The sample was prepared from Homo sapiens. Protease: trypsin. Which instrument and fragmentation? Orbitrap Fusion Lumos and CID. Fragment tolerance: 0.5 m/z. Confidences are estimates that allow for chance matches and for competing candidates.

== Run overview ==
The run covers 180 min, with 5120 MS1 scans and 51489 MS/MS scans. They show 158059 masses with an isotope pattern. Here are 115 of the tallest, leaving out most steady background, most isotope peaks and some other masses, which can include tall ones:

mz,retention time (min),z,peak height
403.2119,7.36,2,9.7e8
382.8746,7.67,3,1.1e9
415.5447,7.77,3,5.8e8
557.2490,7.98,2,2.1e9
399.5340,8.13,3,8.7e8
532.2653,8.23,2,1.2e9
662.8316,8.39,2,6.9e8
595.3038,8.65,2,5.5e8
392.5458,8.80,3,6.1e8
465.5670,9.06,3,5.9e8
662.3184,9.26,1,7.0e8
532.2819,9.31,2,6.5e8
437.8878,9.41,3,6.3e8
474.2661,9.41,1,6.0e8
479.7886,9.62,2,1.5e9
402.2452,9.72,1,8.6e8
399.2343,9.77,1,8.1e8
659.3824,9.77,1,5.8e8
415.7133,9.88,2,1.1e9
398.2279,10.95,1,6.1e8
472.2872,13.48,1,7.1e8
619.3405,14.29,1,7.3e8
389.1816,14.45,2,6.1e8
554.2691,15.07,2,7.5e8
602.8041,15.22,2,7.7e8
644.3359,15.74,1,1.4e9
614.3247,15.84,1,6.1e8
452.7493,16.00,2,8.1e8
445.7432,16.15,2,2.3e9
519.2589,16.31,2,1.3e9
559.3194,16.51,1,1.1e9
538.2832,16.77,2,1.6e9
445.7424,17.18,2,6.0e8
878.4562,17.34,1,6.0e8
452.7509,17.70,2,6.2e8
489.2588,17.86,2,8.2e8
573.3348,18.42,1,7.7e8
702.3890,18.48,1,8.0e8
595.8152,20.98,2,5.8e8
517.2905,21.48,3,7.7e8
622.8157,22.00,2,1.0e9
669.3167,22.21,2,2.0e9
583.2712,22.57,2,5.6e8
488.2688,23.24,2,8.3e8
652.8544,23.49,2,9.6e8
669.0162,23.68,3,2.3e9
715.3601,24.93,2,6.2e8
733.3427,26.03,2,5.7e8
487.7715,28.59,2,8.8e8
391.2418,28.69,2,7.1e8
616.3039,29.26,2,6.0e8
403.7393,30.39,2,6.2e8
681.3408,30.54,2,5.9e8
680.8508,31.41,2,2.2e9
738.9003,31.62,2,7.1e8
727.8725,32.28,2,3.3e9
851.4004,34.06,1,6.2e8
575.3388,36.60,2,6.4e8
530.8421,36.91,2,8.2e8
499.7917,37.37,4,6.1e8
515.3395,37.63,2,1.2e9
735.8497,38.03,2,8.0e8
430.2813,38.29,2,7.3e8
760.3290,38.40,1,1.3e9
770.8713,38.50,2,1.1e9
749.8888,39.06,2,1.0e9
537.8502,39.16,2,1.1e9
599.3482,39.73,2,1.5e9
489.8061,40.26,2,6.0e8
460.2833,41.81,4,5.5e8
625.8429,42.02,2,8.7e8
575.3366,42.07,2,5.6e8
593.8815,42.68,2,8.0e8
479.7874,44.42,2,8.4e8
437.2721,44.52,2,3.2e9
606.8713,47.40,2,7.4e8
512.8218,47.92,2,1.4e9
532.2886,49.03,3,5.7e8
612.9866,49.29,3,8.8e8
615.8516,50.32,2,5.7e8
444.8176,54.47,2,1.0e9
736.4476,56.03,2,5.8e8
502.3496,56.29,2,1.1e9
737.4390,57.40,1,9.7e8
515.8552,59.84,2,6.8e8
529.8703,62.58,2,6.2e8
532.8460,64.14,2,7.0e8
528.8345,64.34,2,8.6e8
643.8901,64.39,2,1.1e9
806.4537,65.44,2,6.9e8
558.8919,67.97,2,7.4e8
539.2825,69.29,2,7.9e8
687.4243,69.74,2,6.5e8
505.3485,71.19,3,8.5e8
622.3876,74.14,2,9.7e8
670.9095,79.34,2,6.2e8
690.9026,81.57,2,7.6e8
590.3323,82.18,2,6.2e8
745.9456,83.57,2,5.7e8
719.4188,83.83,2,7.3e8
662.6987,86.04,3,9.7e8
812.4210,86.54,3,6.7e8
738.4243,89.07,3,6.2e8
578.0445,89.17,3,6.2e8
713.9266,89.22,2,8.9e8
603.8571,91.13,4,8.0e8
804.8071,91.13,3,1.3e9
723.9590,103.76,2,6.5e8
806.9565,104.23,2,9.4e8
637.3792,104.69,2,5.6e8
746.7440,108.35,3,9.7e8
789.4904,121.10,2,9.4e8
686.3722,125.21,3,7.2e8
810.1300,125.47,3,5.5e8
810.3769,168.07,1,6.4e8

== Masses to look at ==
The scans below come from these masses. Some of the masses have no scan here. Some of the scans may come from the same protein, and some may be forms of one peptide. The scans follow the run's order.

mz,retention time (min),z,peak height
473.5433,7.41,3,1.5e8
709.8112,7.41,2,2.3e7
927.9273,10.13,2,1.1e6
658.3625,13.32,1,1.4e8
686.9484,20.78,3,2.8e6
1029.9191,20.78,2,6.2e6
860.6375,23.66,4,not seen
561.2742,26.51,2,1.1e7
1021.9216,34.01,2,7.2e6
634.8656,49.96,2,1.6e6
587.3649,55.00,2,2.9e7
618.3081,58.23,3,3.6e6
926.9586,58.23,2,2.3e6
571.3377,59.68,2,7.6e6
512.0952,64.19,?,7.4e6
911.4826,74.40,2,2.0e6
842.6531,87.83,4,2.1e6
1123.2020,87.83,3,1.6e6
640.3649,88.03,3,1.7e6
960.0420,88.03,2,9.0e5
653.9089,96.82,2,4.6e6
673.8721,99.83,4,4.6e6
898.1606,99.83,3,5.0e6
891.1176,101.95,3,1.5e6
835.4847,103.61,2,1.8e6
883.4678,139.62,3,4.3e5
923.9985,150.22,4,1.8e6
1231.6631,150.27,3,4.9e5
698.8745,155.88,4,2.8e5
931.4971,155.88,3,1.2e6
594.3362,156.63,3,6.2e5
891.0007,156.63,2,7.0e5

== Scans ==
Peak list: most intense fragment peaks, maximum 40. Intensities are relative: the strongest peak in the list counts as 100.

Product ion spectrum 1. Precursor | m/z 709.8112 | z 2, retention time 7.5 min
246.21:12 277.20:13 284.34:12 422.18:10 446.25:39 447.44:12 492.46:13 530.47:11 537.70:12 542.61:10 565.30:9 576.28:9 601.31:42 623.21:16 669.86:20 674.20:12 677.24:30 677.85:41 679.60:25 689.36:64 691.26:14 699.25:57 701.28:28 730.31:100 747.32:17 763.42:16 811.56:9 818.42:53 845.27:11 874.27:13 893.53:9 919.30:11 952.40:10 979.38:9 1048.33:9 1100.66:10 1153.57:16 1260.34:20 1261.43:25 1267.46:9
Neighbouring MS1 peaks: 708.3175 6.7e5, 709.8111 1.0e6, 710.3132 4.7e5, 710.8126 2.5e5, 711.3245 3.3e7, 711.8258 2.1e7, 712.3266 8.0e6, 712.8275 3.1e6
Call: (+229.16)-TDQDEEHC(+57.02)R, probability 98%
Peak labels: 730.31 [y(5)]; 689.36 [b(4)]; 818.42 [b(5)]; 601.31 [y(4)]; 446.25 [b(2)]; 447.44 [b(2)+i]; 845.27 [y(6)]

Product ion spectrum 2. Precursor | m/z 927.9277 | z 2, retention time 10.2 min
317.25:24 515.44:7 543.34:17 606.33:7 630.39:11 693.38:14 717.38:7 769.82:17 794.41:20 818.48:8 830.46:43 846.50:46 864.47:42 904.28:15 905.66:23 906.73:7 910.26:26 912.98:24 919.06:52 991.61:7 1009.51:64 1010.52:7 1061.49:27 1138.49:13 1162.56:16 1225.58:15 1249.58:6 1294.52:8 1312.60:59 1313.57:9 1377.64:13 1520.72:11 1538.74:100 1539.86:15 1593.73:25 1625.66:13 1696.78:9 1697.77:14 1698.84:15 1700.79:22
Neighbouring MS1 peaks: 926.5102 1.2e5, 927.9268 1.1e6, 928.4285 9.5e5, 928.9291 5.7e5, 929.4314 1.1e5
Call: (+229.16)-SPESSESQTSQSESR, probability 99%
Peak labels: 1538.74 [y(14)]; 1009.51 [y(9)]; 1312.60 [y(12)]; 919.06 [precursor-H2O²⁺]; 846.50 [b(6)]; 1061.49 [b(8)]; 1593.73 [b(13)]; 317.25 [b(1)]; 794.41 [y(7)]; 769.82 [y(14)²⁺]; 543.34 [b(3)]; 1162.56 [b(9)]; 1225.58 [y(11)]; 1539.86 [y(14)+i]; 693.38 [y(6)]; 1377.64 [b(11)]; 1138.49 [y(10)]; 1520.72 [y(14)-H2O]; 630.39 [b(4)]; 1313.57 [y(12)+i]; 818.48 [a(6)]; 1294.52 [y(12)-H2O]; 515.44 [a(3)]; 717.38 [b(5)]; 1010.52 [y(9)+i]; 991.61 [y(9)-H2O]; 606.33 [y(5)]; 1249.58 [b(10)]

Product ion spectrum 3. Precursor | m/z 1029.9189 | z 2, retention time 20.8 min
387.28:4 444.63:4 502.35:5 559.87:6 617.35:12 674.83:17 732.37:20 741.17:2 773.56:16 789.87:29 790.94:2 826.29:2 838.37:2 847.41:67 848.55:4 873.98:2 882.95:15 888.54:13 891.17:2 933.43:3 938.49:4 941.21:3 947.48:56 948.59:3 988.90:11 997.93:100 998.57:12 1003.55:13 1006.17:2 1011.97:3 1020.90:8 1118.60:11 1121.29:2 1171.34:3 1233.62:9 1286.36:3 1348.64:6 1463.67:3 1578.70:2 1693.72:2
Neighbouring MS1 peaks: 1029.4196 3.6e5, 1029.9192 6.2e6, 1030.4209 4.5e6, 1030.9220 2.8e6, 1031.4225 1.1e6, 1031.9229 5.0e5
Call: (+229.16)-AK(+229.16)DDDDDDDDDAEM(+15.99), probability 98%
Peak labels: 847.41 [b(11)²⁺]; 947.48 [b(13)²⁺]; 789.87 [b(10)²⁺]; 732.37 [b(9)²⁺]; 674.83 [b(8)²⁺]; 773.56 [b(3)]; 882.95 [b(12)²⁺]; 1003.55 [b(5)]; 888.54 [b(4)]; 617.35 [b(7)²⁺]; 1118.60 [b(6)]; 1233.62 [b(7)]; 1020.90 [precursor-H2O²⁺]; 1348.64 [b(8)]; 1463.67 [b(9)]; 941.21 [y(8)]; 1286.36 [y(11)]; 1171.34 [y(10)]; 1578.70 [b(10)]; 826.29 [y(7)]; 1693.72 [b(11)]

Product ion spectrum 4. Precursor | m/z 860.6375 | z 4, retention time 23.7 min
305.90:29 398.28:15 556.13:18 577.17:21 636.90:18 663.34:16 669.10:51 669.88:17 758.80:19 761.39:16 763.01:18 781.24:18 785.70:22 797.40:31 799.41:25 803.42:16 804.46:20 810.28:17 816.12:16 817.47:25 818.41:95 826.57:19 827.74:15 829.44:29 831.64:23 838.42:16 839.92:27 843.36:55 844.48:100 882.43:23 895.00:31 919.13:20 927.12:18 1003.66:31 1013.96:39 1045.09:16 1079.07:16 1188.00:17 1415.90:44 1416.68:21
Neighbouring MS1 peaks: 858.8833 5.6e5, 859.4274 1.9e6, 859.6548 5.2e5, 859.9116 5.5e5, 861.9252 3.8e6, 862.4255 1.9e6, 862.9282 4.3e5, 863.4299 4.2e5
Call: unassigned

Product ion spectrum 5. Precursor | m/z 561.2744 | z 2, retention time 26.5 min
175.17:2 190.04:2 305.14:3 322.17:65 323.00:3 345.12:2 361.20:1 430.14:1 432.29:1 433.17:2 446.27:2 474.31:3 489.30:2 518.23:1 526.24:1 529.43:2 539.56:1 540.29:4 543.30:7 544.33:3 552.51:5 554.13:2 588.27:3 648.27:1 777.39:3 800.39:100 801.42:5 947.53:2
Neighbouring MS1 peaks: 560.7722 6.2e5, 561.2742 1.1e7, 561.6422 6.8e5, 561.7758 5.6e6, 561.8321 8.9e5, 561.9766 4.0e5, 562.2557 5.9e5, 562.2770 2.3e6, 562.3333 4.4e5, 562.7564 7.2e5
Call: (+229.16)-DENPDFR, probability 98%
Peak labels: 800.39 [b(5)]; 322.17 [y(2)]; 801.42 [b(5)+i]; 552.51 [precursor-H2O²⁺]; 588.27 [b(3)]; 305.14 [y(2)-NH3]; 474.31 [b(2)]; 777.39 [y(6)]; 175.17 [y(1)]

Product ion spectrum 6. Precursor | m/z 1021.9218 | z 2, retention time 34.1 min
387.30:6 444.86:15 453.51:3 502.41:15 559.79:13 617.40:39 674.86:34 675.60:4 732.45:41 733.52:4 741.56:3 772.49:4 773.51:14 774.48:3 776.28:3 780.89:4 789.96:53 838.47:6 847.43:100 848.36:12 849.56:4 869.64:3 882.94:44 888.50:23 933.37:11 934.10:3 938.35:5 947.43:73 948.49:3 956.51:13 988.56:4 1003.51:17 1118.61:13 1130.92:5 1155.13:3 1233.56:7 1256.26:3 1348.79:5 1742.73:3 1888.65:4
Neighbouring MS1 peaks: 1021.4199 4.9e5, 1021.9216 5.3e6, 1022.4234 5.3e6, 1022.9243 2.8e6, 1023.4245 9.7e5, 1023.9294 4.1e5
Compared with scan 3, this peptide measures about 15.99 Da lighter. The peaks in common include scan 3's b(7)²⁺, b(8), b(8)²⁺, b(9)²⁺, b(10)²⁺, b(11)²⁺, b(12)²⁺ and b(13)²⁺.
Call: (+229.16)-AK(+229.16)DDDDDDDDDAEM, probability 99%
Peak labels: 847.43 [b(11)²⁺]; 947.43 [b(13)²⁺]; 789.96 [b(10)²⁺]; 882.94 [b(12)²⁺]; 732.45 [b(9)²⁺]; 617.40 [b(7)²⁺]; 674.86 [b(8)²⁺]; 888.50 [b(4)]; 1003.51 [b(5)]; 773.51 [b(3)]; 1118.61 [b(6)]; 1233.56 [b(7)]; 1348.79 [b(8)]; 774.48 [b(3)+i]; 1742.73 [y(13)]

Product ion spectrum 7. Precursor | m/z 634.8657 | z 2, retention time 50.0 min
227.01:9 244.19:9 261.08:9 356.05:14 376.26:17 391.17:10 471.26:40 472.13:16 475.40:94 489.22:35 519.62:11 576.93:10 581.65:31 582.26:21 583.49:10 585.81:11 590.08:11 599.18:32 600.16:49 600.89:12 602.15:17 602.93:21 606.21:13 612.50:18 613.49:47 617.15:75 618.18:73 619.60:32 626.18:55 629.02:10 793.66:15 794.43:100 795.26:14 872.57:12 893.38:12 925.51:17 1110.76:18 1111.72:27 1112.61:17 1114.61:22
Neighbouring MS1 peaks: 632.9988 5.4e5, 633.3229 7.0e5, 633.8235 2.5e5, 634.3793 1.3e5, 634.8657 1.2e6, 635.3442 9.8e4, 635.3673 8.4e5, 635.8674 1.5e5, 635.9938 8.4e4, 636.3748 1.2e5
Call: (+229.16)-NSTFDVK(+229.16), probability 55%; alternatively something else, probability 45%
Peak labels: 794.43 [b(5)]; 475.40 [y(2)]; 626.18 [precursor-H2O²⁺]; 925.51 [y(6)]; 376.26 [y(1)]; 795.26 [b(5)+i]; 893.38 [b(6)]

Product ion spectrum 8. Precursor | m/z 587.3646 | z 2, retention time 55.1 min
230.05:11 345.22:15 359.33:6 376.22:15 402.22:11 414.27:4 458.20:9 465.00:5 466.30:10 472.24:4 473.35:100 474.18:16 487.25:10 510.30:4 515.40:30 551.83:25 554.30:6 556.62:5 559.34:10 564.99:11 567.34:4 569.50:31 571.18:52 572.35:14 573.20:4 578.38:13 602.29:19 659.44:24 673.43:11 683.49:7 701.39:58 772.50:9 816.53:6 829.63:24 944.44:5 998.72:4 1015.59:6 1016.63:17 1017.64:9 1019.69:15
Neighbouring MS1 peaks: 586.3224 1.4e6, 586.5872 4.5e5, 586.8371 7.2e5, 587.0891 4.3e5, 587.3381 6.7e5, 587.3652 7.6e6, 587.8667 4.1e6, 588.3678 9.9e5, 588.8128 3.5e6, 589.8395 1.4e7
Call: (+229.16)-DGLSVPK(+229.16), probability 99%
Peak labels: 473.35 [y(2)]; 701.39 [b(5)]; 515.40 [b(3)]; 659.44 [y(4)]; 829.63 [y(6)]; 602.29 [b(4)]; 474.18 [y(2)+i]; 345.22 [b(1)]; 376.22 [y(1)]; 572.35 [y(3)]; 578.38 [precursor-H2O²⁺]; 673.43 [a(5)]; 402.22 [b(2)]; 487.25 [a(3)]; 772.50 [y(5)]; 683.49 [b(5)-H2O]; 554.30 [y(3)-H2O]; 359.33 [y(1)-NH3]; 573.20 [y(3)+i]

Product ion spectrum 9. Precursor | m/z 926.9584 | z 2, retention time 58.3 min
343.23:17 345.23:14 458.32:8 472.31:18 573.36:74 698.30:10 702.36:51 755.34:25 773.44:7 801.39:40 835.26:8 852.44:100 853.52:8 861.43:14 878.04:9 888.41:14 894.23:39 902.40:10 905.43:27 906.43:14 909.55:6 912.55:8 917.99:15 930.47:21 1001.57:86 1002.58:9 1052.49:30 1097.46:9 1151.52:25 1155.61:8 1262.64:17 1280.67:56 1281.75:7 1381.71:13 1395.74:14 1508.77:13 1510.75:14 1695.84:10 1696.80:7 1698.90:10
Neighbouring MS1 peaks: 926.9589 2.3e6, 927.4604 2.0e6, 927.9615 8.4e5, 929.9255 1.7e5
Call: (+229.16)-DLDEVEAPGPEEPAR, probability 99%
Peak labels: 852.44 [y(8)]; 1001.57 [b(7)]; 573.36 [b(3)]; 1280.67 [y(12)]; 702.36 [b(4)]; 801.39 [b(5)]; 1052.49 [y(10)]; 905.43 [y(9)-H2O]; 1151.52 [y(11)]; 755.34 [y(7)]; 930.47 [b(6)]; 472.31 [y(4)]; 343.23 [y(3)]; 1262.64 [y(12)-H2O]; 917.99 [precursor-H2O²⁺]; 1510.75 [b(12)]; 345.23 [b(1)]; 1395.74 [y(13)]; 1508.77 [y(14)]; 1381.71 [b(11)]; 902.40 [a(6)]; 698.30 [y(6) or y(13)²⁺]; 1002.58 [b(7)+i]; 1155.61 [b(9)]; 912.55 [b(6)-H2O]; 853.52 [y(8)+i]; 458.32 [b(2)]; 773.44 [a(5)]; 1281.75 [y(12)+i]

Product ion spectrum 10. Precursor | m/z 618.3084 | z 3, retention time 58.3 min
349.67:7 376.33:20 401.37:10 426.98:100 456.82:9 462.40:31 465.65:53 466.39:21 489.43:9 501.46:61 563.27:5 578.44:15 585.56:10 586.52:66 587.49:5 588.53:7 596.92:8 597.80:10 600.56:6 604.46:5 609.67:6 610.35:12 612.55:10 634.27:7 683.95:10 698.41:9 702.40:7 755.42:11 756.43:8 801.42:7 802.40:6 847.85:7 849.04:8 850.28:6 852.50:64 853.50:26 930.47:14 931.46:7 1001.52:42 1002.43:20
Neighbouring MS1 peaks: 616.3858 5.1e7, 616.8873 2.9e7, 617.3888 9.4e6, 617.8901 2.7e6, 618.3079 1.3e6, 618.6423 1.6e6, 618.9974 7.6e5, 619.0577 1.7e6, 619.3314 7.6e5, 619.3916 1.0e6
The same neutral mass as scan 9, in a different charge state and at about the same time. Recurring here: scan 9's b(4), b(5), b(6), b(7), y(7) and y(8).
Call: (+229.16)-DLDEVEAPGPEEPAR, probability 90%
Peak labels: 426.98 [y(8)²⁺]; 852.50 [y(8)]; 501.46 [b(7)²⁺]; 1001.52 [b(7)]; 462.40 [y(9)²⁺]; 853.50 [y(8)+i]; 1002.43 [b(7)+i]; 578.44 [b(9)²⁺]; 930.47 [b(6)]; 755.42 [y(7)]; 401.37 [b(5)²⁺]; 612.55 [precursor-H2O³⁺]; 698.41 [y(6)]; 702.40 [b(4)]; 931.46 [b(6)+i]; 349.67 [y(6)²⁺]; 801.42 [b(5)]

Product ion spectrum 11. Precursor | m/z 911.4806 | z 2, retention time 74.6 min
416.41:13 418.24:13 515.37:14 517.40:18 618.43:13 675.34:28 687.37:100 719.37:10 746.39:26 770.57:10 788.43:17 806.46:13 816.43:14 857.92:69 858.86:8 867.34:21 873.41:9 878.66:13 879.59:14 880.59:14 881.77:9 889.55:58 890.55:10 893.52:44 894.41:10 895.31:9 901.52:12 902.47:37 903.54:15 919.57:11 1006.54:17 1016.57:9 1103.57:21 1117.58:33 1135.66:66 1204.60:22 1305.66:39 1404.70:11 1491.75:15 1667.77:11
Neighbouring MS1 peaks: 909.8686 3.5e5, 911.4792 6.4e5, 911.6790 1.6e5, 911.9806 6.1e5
Call: (+229.16)-TSVTTSISEPWTQR, probability 99%
Peak labels: 687.37 [y(5)]; 1135.66 [b(9)]; 1305.66 [y(11)]; 902.47 [precursor-H2O²⁺]; 1117.58 [b(9)-H2O]; 746.39 [y(13)²⁺]; 1204.60 [y(10)]; 1103.57 [y(9)]; 517.40 [b(3)]; 788.43 [b(6)-H2O]; 1006.54 [b(8)]; 1491.75 [y(13)]; 816.43 [y(6)]; 418.24 [b(2)]; 618.43 [b(4)]; 806.46 [b(6)]; 901.52 [b(7)-H2O]; 919.57 [b(7)]; 1404.70 [y(12)]; 719.37 [b(5)]; 1016.57 [y(8)]

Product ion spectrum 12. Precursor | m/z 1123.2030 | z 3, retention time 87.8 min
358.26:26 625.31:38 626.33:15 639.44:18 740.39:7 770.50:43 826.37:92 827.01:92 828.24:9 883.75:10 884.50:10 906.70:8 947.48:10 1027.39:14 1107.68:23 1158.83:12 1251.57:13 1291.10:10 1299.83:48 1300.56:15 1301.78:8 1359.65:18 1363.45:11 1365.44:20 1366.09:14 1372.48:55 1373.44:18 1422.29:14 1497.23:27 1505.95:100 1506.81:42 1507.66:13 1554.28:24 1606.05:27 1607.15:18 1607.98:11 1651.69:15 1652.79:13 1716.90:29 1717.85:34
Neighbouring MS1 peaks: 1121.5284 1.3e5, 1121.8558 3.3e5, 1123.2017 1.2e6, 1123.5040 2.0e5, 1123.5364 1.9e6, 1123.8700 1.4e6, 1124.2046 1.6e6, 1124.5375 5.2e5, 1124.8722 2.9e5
Call: (+229.16)-QPAIMPGQSYGLEDGSC(+57.02)SYK(+229.16)DFSESR, probability 90%
Peak labels: 1505.95 [y(25)²⁺]; 826.37 [y(12)²⁺]; 1372.48 [b(21)²⁺]; 1299.83 [y(21)²⁺]; 770.50 [b(5)]; 625.31 [y(5)]; 1717.85 [b(14)+i]; 1716.90 [b(14)]; 358.26 [b(1)]; 1365.44 [y(22)²⁺]; 639.44 [b(4)]; 1359.65 [b(11)]; 626.33 [y(5)+i]; 1651.69 [y(12)]; 1652.79 [y(12)+i]; 1158.83 [y(18)²⁺]; 1363.45 [b(21)-H2O²⁺]; 883.75 [y(13)²⁺]; 740.39 [y(6)]

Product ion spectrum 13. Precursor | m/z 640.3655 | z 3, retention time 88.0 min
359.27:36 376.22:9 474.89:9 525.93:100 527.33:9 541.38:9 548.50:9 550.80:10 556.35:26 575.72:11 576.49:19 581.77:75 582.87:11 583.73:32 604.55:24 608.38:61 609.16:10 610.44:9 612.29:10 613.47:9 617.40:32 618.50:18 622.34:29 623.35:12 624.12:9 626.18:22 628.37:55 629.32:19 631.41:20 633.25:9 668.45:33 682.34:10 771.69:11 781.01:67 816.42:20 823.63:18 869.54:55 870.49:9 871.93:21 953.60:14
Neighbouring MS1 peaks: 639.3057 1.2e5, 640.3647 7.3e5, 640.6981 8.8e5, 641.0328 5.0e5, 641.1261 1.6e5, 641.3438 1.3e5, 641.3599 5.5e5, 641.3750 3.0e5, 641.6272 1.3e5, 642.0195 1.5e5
Call: (+229.16)-NVIPDTPPSTPLVPSR, probability 90%
Peak labels: 525.93 [y(10)²⁺]; 781.01 [b(13)²⁺]; 869.54 [b(6)]; 359.27 [y(3)]; 668.45 [y(6)]; 617.40 [b(10)-H2O²⁺]; 556.35 [b(3)]; 576.49 [y(11)²⁺]; 953.60 [y(9)]; 682.34 [y(13)²⁺]; 870.49 [b(6)+i]

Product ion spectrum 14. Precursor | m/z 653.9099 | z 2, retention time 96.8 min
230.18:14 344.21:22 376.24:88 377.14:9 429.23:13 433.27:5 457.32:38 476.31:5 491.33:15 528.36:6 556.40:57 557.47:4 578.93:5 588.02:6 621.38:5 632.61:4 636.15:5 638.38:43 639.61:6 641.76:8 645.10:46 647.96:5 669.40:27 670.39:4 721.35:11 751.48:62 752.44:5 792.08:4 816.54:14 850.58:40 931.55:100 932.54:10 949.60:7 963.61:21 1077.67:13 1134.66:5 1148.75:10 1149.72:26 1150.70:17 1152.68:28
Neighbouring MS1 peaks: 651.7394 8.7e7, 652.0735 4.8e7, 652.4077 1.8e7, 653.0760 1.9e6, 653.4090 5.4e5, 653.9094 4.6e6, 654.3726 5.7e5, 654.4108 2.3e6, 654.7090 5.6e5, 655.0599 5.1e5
Call: (+229.16)-NLVLFDK(+229.16), probability 99%
Peak labels: 931.55 [b(6)]; 376.24 [y(1)]; 751.48 [y(4)]; 556.40 [b(3)]; 645.10 [precursor-H2O²⁺]; 638.38 [y(3)]; 850.58 [y(5)]; 457.32 [b(2)]; 669.40 [b(4)]; 344.21 [b(1)]; 963.61 [y(6)]; 491.33 [y(2)]; 816.54 [b(5)]; 429.23 [a(2)]; 932.54 [b(6)+i]; 377.14 [y(1)+i]; 528.36 [a(3)]; 752.44 [y(4)+i]; 621.38 [y(3)-NH3]; 557.47 [b(3)+i]; 670.39 [b(4)+i]

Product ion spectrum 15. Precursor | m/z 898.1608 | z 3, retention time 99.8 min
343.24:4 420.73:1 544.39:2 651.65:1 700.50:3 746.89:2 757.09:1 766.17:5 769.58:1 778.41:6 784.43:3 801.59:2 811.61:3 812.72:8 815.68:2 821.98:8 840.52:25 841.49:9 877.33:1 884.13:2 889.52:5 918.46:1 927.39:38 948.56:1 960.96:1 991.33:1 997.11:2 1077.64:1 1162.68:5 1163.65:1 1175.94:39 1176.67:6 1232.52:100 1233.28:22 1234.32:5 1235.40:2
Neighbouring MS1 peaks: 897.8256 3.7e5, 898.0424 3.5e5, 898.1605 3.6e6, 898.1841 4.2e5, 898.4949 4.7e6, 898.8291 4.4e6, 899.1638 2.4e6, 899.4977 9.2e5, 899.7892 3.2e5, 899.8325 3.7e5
Call: (+229.16)-ATAAPAGAPPQPQDLEFTK(+229.16)LPN, probability 99%
Peak labels: 1232.52 [b(20)²⁺]; 1175.94 [b(19)²⁺]; 927.39 [y(14)²⁺]; 840.52 [b(8)]; 841.49 [b(8)+i]; 766.17 [y(11)²⁺]; 1162.68 [b(11)]; 343.24 [y(3)]; 700.50 [y(4)]; 784.43 [y(5)-NH3]; 997.11 [b(18)²⁺]; 544.39 [b(4)]; 801.59 [y(5)]; 1077.64 [y(7)]; 1163.65 [b(11)+i]; 948.56 [y(6)]

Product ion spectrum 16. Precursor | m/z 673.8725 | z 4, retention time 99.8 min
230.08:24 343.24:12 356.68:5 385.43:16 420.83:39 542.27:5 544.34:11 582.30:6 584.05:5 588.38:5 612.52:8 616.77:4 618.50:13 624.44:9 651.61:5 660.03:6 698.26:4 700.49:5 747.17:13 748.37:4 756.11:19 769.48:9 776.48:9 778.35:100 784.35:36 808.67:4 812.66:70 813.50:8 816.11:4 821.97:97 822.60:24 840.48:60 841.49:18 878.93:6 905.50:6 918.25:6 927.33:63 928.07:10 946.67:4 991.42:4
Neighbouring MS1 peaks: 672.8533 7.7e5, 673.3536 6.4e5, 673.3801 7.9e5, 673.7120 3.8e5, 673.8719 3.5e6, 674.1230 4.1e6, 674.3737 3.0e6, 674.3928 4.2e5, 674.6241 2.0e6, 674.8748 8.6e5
The same neutral mass as scan 15, in a different charge state and at about the same time. Recurring here: scan 15's b(4), b(8), y(3), y(4) and y(14)²⁺.
Call: (+229.16)-ATAAPAGAPPQPQDLEFTK(+229.16)LPN, probability 90%
Peak labels: 927.33 [y(14)²⁺]; 840.48 [b(8)]; 230.08 [y(2)]; 841.49 [b(8)+i]; 385.43 [b(7)²⁺]; 343.24 [y(3)]; 544.34 [b(4)]; 769.48 [b(7)]; 356.68 [b(6)²⁺]; 700.49 [y(4)]; 946.67 [b(17)²⁺]; 808.67 [b(15)²⁺]

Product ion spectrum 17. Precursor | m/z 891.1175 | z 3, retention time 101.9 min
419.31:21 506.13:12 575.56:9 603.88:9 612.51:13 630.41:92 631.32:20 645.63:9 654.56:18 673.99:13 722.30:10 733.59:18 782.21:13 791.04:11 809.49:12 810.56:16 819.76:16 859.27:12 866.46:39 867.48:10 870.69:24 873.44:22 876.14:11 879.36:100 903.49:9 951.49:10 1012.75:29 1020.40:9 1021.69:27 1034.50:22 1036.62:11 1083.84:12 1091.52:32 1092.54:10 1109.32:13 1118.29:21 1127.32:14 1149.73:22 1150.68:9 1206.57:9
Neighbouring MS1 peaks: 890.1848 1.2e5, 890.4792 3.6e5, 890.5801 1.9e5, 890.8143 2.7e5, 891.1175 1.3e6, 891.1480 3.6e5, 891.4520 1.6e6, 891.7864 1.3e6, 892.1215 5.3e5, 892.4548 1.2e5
Call: (+229.16)-TVSLPPPDLGTGTDGPAGSDTSPFR, probability 99%
Peak labels: 630.41 [b(4)]; 866.46 [y(8)]; 1091.52 [y(11)]; 1021.69 [y(21)²⁺]; 1034.50 [y(10)]; 1149.73 [b(9)]; 419.31 [y(3)]; 1118.29 [b(22)-H2O²⁺]; 631.32 [b(4)+i]; 733.59 [b(13)²⁺ or y(15)²⁺]; 654.56 [y(13)²⁺ or b(11)²⁺]; 819.76 [b(15)²⁺]; 810.56 [b(15)-H2O²⁺]; 1127.32 [b(22)²⁺]; 673.99 [b(12)-H2O²⁺ or y(14)-H2O²⁺]; 612.51 [b(4)-H2O]; 1083.84 [b(21)²⁺]; 809.49 [y(7)]; 876.14 [y(18)²⁺]; 791.04 [b(14)²⁺]; 1036.62 [b(8)]; 722.30 [y(6)]; 1092.54 [y(11)+i]; 867.48 [y(8)+i]; 1206.57 [y(12)]; 903.49 [b(17)²⁺ or b(7)-H2O]; 1150.68 [b(9)+i]; 603.88 [y(12)²⁺ or b(10)²⁺]

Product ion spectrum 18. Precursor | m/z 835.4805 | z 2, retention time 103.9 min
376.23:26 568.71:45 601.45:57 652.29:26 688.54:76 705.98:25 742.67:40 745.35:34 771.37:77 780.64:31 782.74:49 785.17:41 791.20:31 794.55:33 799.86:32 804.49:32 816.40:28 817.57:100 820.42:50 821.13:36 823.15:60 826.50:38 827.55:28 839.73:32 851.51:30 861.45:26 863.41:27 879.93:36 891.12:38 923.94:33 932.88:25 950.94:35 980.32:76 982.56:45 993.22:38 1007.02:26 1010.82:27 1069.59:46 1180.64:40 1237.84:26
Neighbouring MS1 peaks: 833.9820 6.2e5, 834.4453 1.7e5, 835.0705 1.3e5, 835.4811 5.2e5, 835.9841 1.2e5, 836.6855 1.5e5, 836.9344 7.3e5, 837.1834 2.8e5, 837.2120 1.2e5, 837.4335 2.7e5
Call: (+229.16)-FLSLEYSPAGK(+229.16), probability 99%
Peak labels: 688.54 [y(5)]; 601.45 [y(4)]; 1069.59 [b(7)]; 982.56 [b(6)]; 1180.64 [y(9)]; 826.50 [precursor-H2O²⁺]; 851.51 [y(6)]; 376.23 [y(1)]; 1237.84 [b(9)]

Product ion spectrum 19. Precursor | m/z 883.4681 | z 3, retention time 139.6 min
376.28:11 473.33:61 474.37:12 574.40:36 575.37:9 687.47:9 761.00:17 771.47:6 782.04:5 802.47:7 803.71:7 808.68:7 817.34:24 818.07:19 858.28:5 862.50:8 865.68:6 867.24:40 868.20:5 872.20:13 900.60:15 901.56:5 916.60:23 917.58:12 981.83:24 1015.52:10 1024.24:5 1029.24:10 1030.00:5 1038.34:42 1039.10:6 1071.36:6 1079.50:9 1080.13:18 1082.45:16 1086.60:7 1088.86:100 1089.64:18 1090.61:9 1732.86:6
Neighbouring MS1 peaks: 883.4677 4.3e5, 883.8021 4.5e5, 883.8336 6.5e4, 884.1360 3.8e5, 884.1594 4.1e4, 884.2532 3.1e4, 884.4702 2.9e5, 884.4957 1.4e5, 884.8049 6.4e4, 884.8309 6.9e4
Call: (+229.16)-LIDSLEWM(+15.99)DDGLVNDITPK(+229.16), probability 99%
Peak labels: 1088.86 [b(17)²⁺]; 473.33 [y(2)]; 1038.34 [b(16)²⁺]; 867.24 [b(13)²⁺]; 574.40 [y(3)]; 817.34 [b(12)²⁺]; 981.83 [b(15)²⁺]; 916.60 [y(6)]; 761.00 [b(11)²⁺]; 900.60 [b(6)]; 474.37 [y(2)+i]; 917.58 [y(6)+i]; 376.28 [y(1)]; 1015.52 [y(7)]; 1029.24 [b(16)-H2O²⁺]; 1079.50 [b(17)-H2O²⁺]; 575.37 [y(3)+i]; 687.47 [y(4)]; 802.47 [y(5)]; 1086.60 [b(7)]; 808.68 [b(12)-H2O²⁺]; 1732.86 [b(13)]; 771.47 [b(5)]; 901.56 [b(6)+i]; 782.04 [y(12)²⁺]

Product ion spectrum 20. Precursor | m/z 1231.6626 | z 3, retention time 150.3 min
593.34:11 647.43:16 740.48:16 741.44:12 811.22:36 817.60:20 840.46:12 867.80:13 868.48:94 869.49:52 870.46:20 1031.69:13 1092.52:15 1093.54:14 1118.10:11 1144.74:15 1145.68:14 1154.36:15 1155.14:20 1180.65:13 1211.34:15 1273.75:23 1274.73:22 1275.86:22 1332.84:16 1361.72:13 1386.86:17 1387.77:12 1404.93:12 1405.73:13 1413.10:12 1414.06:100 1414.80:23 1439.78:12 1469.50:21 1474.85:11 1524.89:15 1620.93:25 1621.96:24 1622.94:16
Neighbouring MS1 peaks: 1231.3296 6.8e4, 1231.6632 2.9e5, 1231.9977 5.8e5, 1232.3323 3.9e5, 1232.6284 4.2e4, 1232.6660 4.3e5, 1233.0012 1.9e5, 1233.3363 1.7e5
Call: (+229.16)-SIYFQPPSFYVSAQDLPHIENGGVAVLTGK(+229.16), probability 90%
Peak labels: 868.48 [b(5)]; 869.49 [b(5)+i]; 811.22 [y(14)²⁺]; 1620.93 [y(14)]; 1621.96 [y(14)+i]; 1273.75 [y(11)]; 1274.73 [y(11)+i]; 817.60 [y(6)]; 1386.86 [y(12)]; 647.43 [y(4)]; 740.48 [b(4)]; 1144.74 [y(10)]; 1154.36 [b(18)²⁺]; 1145.68 [y(10)+i]; 867.80 [y(15)²⁺]; 1413.10 [y(25)²⁺]; 840.46 [a(5)]; 1387.77 [y(12)+i]; 593.34 [b(3)]; 1118.10 [y(20)²⁺]

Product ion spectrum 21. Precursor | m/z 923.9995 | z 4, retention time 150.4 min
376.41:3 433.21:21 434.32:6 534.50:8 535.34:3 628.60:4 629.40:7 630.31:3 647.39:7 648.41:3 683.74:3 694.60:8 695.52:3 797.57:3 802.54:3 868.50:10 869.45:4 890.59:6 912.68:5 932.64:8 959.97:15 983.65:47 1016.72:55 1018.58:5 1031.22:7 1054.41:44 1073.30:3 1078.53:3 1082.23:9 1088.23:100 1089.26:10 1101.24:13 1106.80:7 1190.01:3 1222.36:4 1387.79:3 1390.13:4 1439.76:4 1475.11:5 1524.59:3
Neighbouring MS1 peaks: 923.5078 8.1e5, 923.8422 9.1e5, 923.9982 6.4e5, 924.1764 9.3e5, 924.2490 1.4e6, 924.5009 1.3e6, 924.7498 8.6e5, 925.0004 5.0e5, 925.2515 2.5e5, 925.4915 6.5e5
Call: (+229.16)-SIYFQPPSFYVSAQDLPHIENGGVAVLTGK(+229.16), probability 60%; alternatively something else, probability 40%
Peak labels: 433.21 [y(2)]; 868.50 [b(5)]; 534.50 [y(3)]; 647.39 [y(4)]; 629.40 [y(4)-H2O]; 434.32 [y(2)+i]; 869.45 [b(5)+i]; 648.41 [y(4)+i]; 376.41 [y(1)]; 535.34 [y(3)+i]

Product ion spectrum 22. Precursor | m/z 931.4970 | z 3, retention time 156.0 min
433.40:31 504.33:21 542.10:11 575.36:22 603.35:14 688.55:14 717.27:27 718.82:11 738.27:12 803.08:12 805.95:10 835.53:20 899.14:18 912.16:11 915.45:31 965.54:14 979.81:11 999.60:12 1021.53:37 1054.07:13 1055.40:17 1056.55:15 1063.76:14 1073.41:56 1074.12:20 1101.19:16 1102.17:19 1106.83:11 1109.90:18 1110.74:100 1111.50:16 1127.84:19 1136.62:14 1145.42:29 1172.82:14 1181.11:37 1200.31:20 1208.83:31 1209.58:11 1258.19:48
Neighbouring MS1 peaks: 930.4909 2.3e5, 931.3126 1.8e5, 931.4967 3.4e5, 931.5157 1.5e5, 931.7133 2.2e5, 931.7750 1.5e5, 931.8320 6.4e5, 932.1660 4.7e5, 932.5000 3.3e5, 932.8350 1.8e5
Call: (+229.16)-EPFPGWIDNFNGPSGLFIAAGK(+229.16), probability 90%
Peak labels: 1208.83 [b(21)²⁺ or y(21)-H2O²⁺]; 433.40 [y(2)]; 915.45 [a(6)]; 1145.42 [b(19)²⁺]; 575.36 [y(4)]; 504.33 [y(3)]; 1200.31 [b(21)-H2O²⁺]; 835.53 [y(6)]; 1109.90 [b(18)²⁺]; 603.35 [b(3)]; 688.55 [y(5)]; 979.81 [b(16)²⁺]

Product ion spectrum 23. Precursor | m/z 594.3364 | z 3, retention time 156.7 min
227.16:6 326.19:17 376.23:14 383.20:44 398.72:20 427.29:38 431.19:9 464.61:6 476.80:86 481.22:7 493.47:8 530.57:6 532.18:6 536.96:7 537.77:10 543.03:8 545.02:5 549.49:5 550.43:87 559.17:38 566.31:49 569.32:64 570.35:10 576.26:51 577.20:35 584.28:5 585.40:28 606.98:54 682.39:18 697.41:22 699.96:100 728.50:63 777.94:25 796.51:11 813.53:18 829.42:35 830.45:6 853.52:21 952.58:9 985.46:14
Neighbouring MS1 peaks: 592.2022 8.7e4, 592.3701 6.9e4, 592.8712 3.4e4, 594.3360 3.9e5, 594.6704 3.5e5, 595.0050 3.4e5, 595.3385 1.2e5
Call: (+229.16)-AADPLVGVFLWGVAH, probability 99%
Peak labels: 699.96 [b(11)²⁺]; 550.43 [b(9)²⁺]; 476.80 [b(8)²⁺]; 569.32 [y(5)]; 728.50 [b(12)²⁺]; 606.98 [b(10)²⁺]; 566.31 [b(4)-H2O]; 383.20 [y(4)]; 427.29 [b(7)²⁺]; 829.42 [y(7)]; 777.94 [b(13)²⁺]; 697.41 [b(5)]; 853.52 [b(7)]; 398.72 [b(6)²⁺]; 813.53 [b(14)²⁺]; 682.39 [y(6)]; 326.19 [y(3)]; 985.46 [y(9)]; 796.51 [b(6)]; 570.35 [y(5)+i]; 952.58 [b(8)]; 543.03 [y(10)²⁺]; 493.47 [y(9)²⁺]; 830.45 [y(7)+i]; 227.16 [y(2)]; 584.28 [b(4)]

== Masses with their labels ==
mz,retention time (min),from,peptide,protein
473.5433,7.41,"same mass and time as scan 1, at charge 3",(+229.16)-TDQDEEHC(+57.02)R,ADRM1
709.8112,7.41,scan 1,(+229.16)-TDQDEEHC(+57.02)R,ADRM1
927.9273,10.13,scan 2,(+229.16)-SPESSESQTSQSESR,NHS
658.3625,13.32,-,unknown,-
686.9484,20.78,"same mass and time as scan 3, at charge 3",(+229.16)-AK(+229.16)DDDDDDDDDAEM(+15.99),C1orf174
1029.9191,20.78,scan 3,(+229.16)-AK(+229.16)DDDDDDDDDAEM(+15.99),C1orf174
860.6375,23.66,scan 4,unknown,-
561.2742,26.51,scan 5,(+229.16)-DENPDFR,FAR1
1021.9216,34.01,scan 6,(+229.16)-AK(+229.16)DDDDDDDDDAEM,C1orf174
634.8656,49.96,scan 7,(+229.16)-NSTFDVK(+229.16) (uncertain),"NHS, if the peptide is right"
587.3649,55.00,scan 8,(+229.16)-DGLSVPK(+229.16),C1orf174
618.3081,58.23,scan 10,(+229.16)-DLDEVEAPGPEEPAR,NHS
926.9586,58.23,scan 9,(+229.16)-DLDEVEAPGPEEPAR,NHS
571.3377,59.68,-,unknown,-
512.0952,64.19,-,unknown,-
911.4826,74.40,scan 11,(+229.16)-TSVTTSISEPWTQR,AKAP11
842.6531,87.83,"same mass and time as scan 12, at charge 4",(+229.16)-QPAIMPGQSYGLEDGSC(+57.02)SYK(+229.16)DFSESR,HNRNPL
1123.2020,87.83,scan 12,(+229.16)-QPAIMPGQSYGLEDGSC(+57.02)SYK(+229.16)DFSESR,HNRNPL
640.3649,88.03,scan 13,(+229.16)-NVIPDTPPSTPLVPSR,AKAP11
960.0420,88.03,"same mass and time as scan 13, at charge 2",(+229.16)-NVIPDTPPSTPLVPSR,AKAP11
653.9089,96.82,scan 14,(+229.16)-NLVLFDK(+229.16),RPS25
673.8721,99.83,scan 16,(+229.16)-ATAAPAGAPPQPQDLEFTK(+229.16)LPN,UQCRC2
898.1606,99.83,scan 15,(+229.16)-ATAAPAGAPPQPQDLEFTK(+229.16)LPN,UQCRC2
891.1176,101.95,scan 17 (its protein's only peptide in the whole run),(+229.16)-TVSLPPPDLGTGTDGPAGSDTSPFR,TRMT61A (rests on one peptide)
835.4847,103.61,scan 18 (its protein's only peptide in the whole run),(+229.16)-FLSLEYSPAGK(+229.16),ARHGAP39 (rests on one peptide)
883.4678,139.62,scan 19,(+229.16)-LIDSLEWM(+15.99)DDGLVNDITPK(+229.16),FAR1
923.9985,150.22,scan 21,(+229.16)-SIYFQPPSFYVSAQDLPHIENGGVAVLTGK(+229.16) (uncertain),"AIFM1, if the peptide is right"
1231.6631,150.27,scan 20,(+229.16)-SIYFQPPSFYVSAQDLPHIENGGVAVLTGK(+229.16),AIFM1
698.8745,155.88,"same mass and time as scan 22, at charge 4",(+229.16)-EPFPGWIDNFNGPSGLFIAAGK(+229.16),FAR1
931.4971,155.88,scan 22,(+229.16)-EPFPGWIDNFNGPSGLFIAAGK(+229.16),FAR1
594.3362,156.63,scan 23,(+229.16)-AADPLVGVFLWGVAH,PIP4K2C
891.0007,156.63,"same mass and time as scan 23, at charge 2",(+229.16)-AADPLVGVFLWGVAH,PIP4K2C

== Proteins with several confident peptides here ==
- Scans 2, 9 and 10: 2 peptides of Actin remodeling regulator NHS (NHS, Q6T4R5). These scans cover residues 45-59 and 980-994 of its 1651 residues. Scan 7 may belong here too.
- Scans 3, 6 and 8: 2 peptides of UPF0688 protein C1orf174 (C1orf174, Q8IYL3). These scans cover residues 137-143 and 230-243 of its 243 residues.
- Scans 5, 19 and 22: 3 peptides of Fatty acyl-CoA reductase 1 (FAR1, Q8WVX9). These scans cover residues 70-76, 177-195 and 238-259 of its 515 residues.
- Scans 11 and 13: 2 peptides of A-kinase anchor protein 11 (AKAP11, Q9UKA4). These scans cover residues 266-279 and 1095-1110 of its 1901 residues.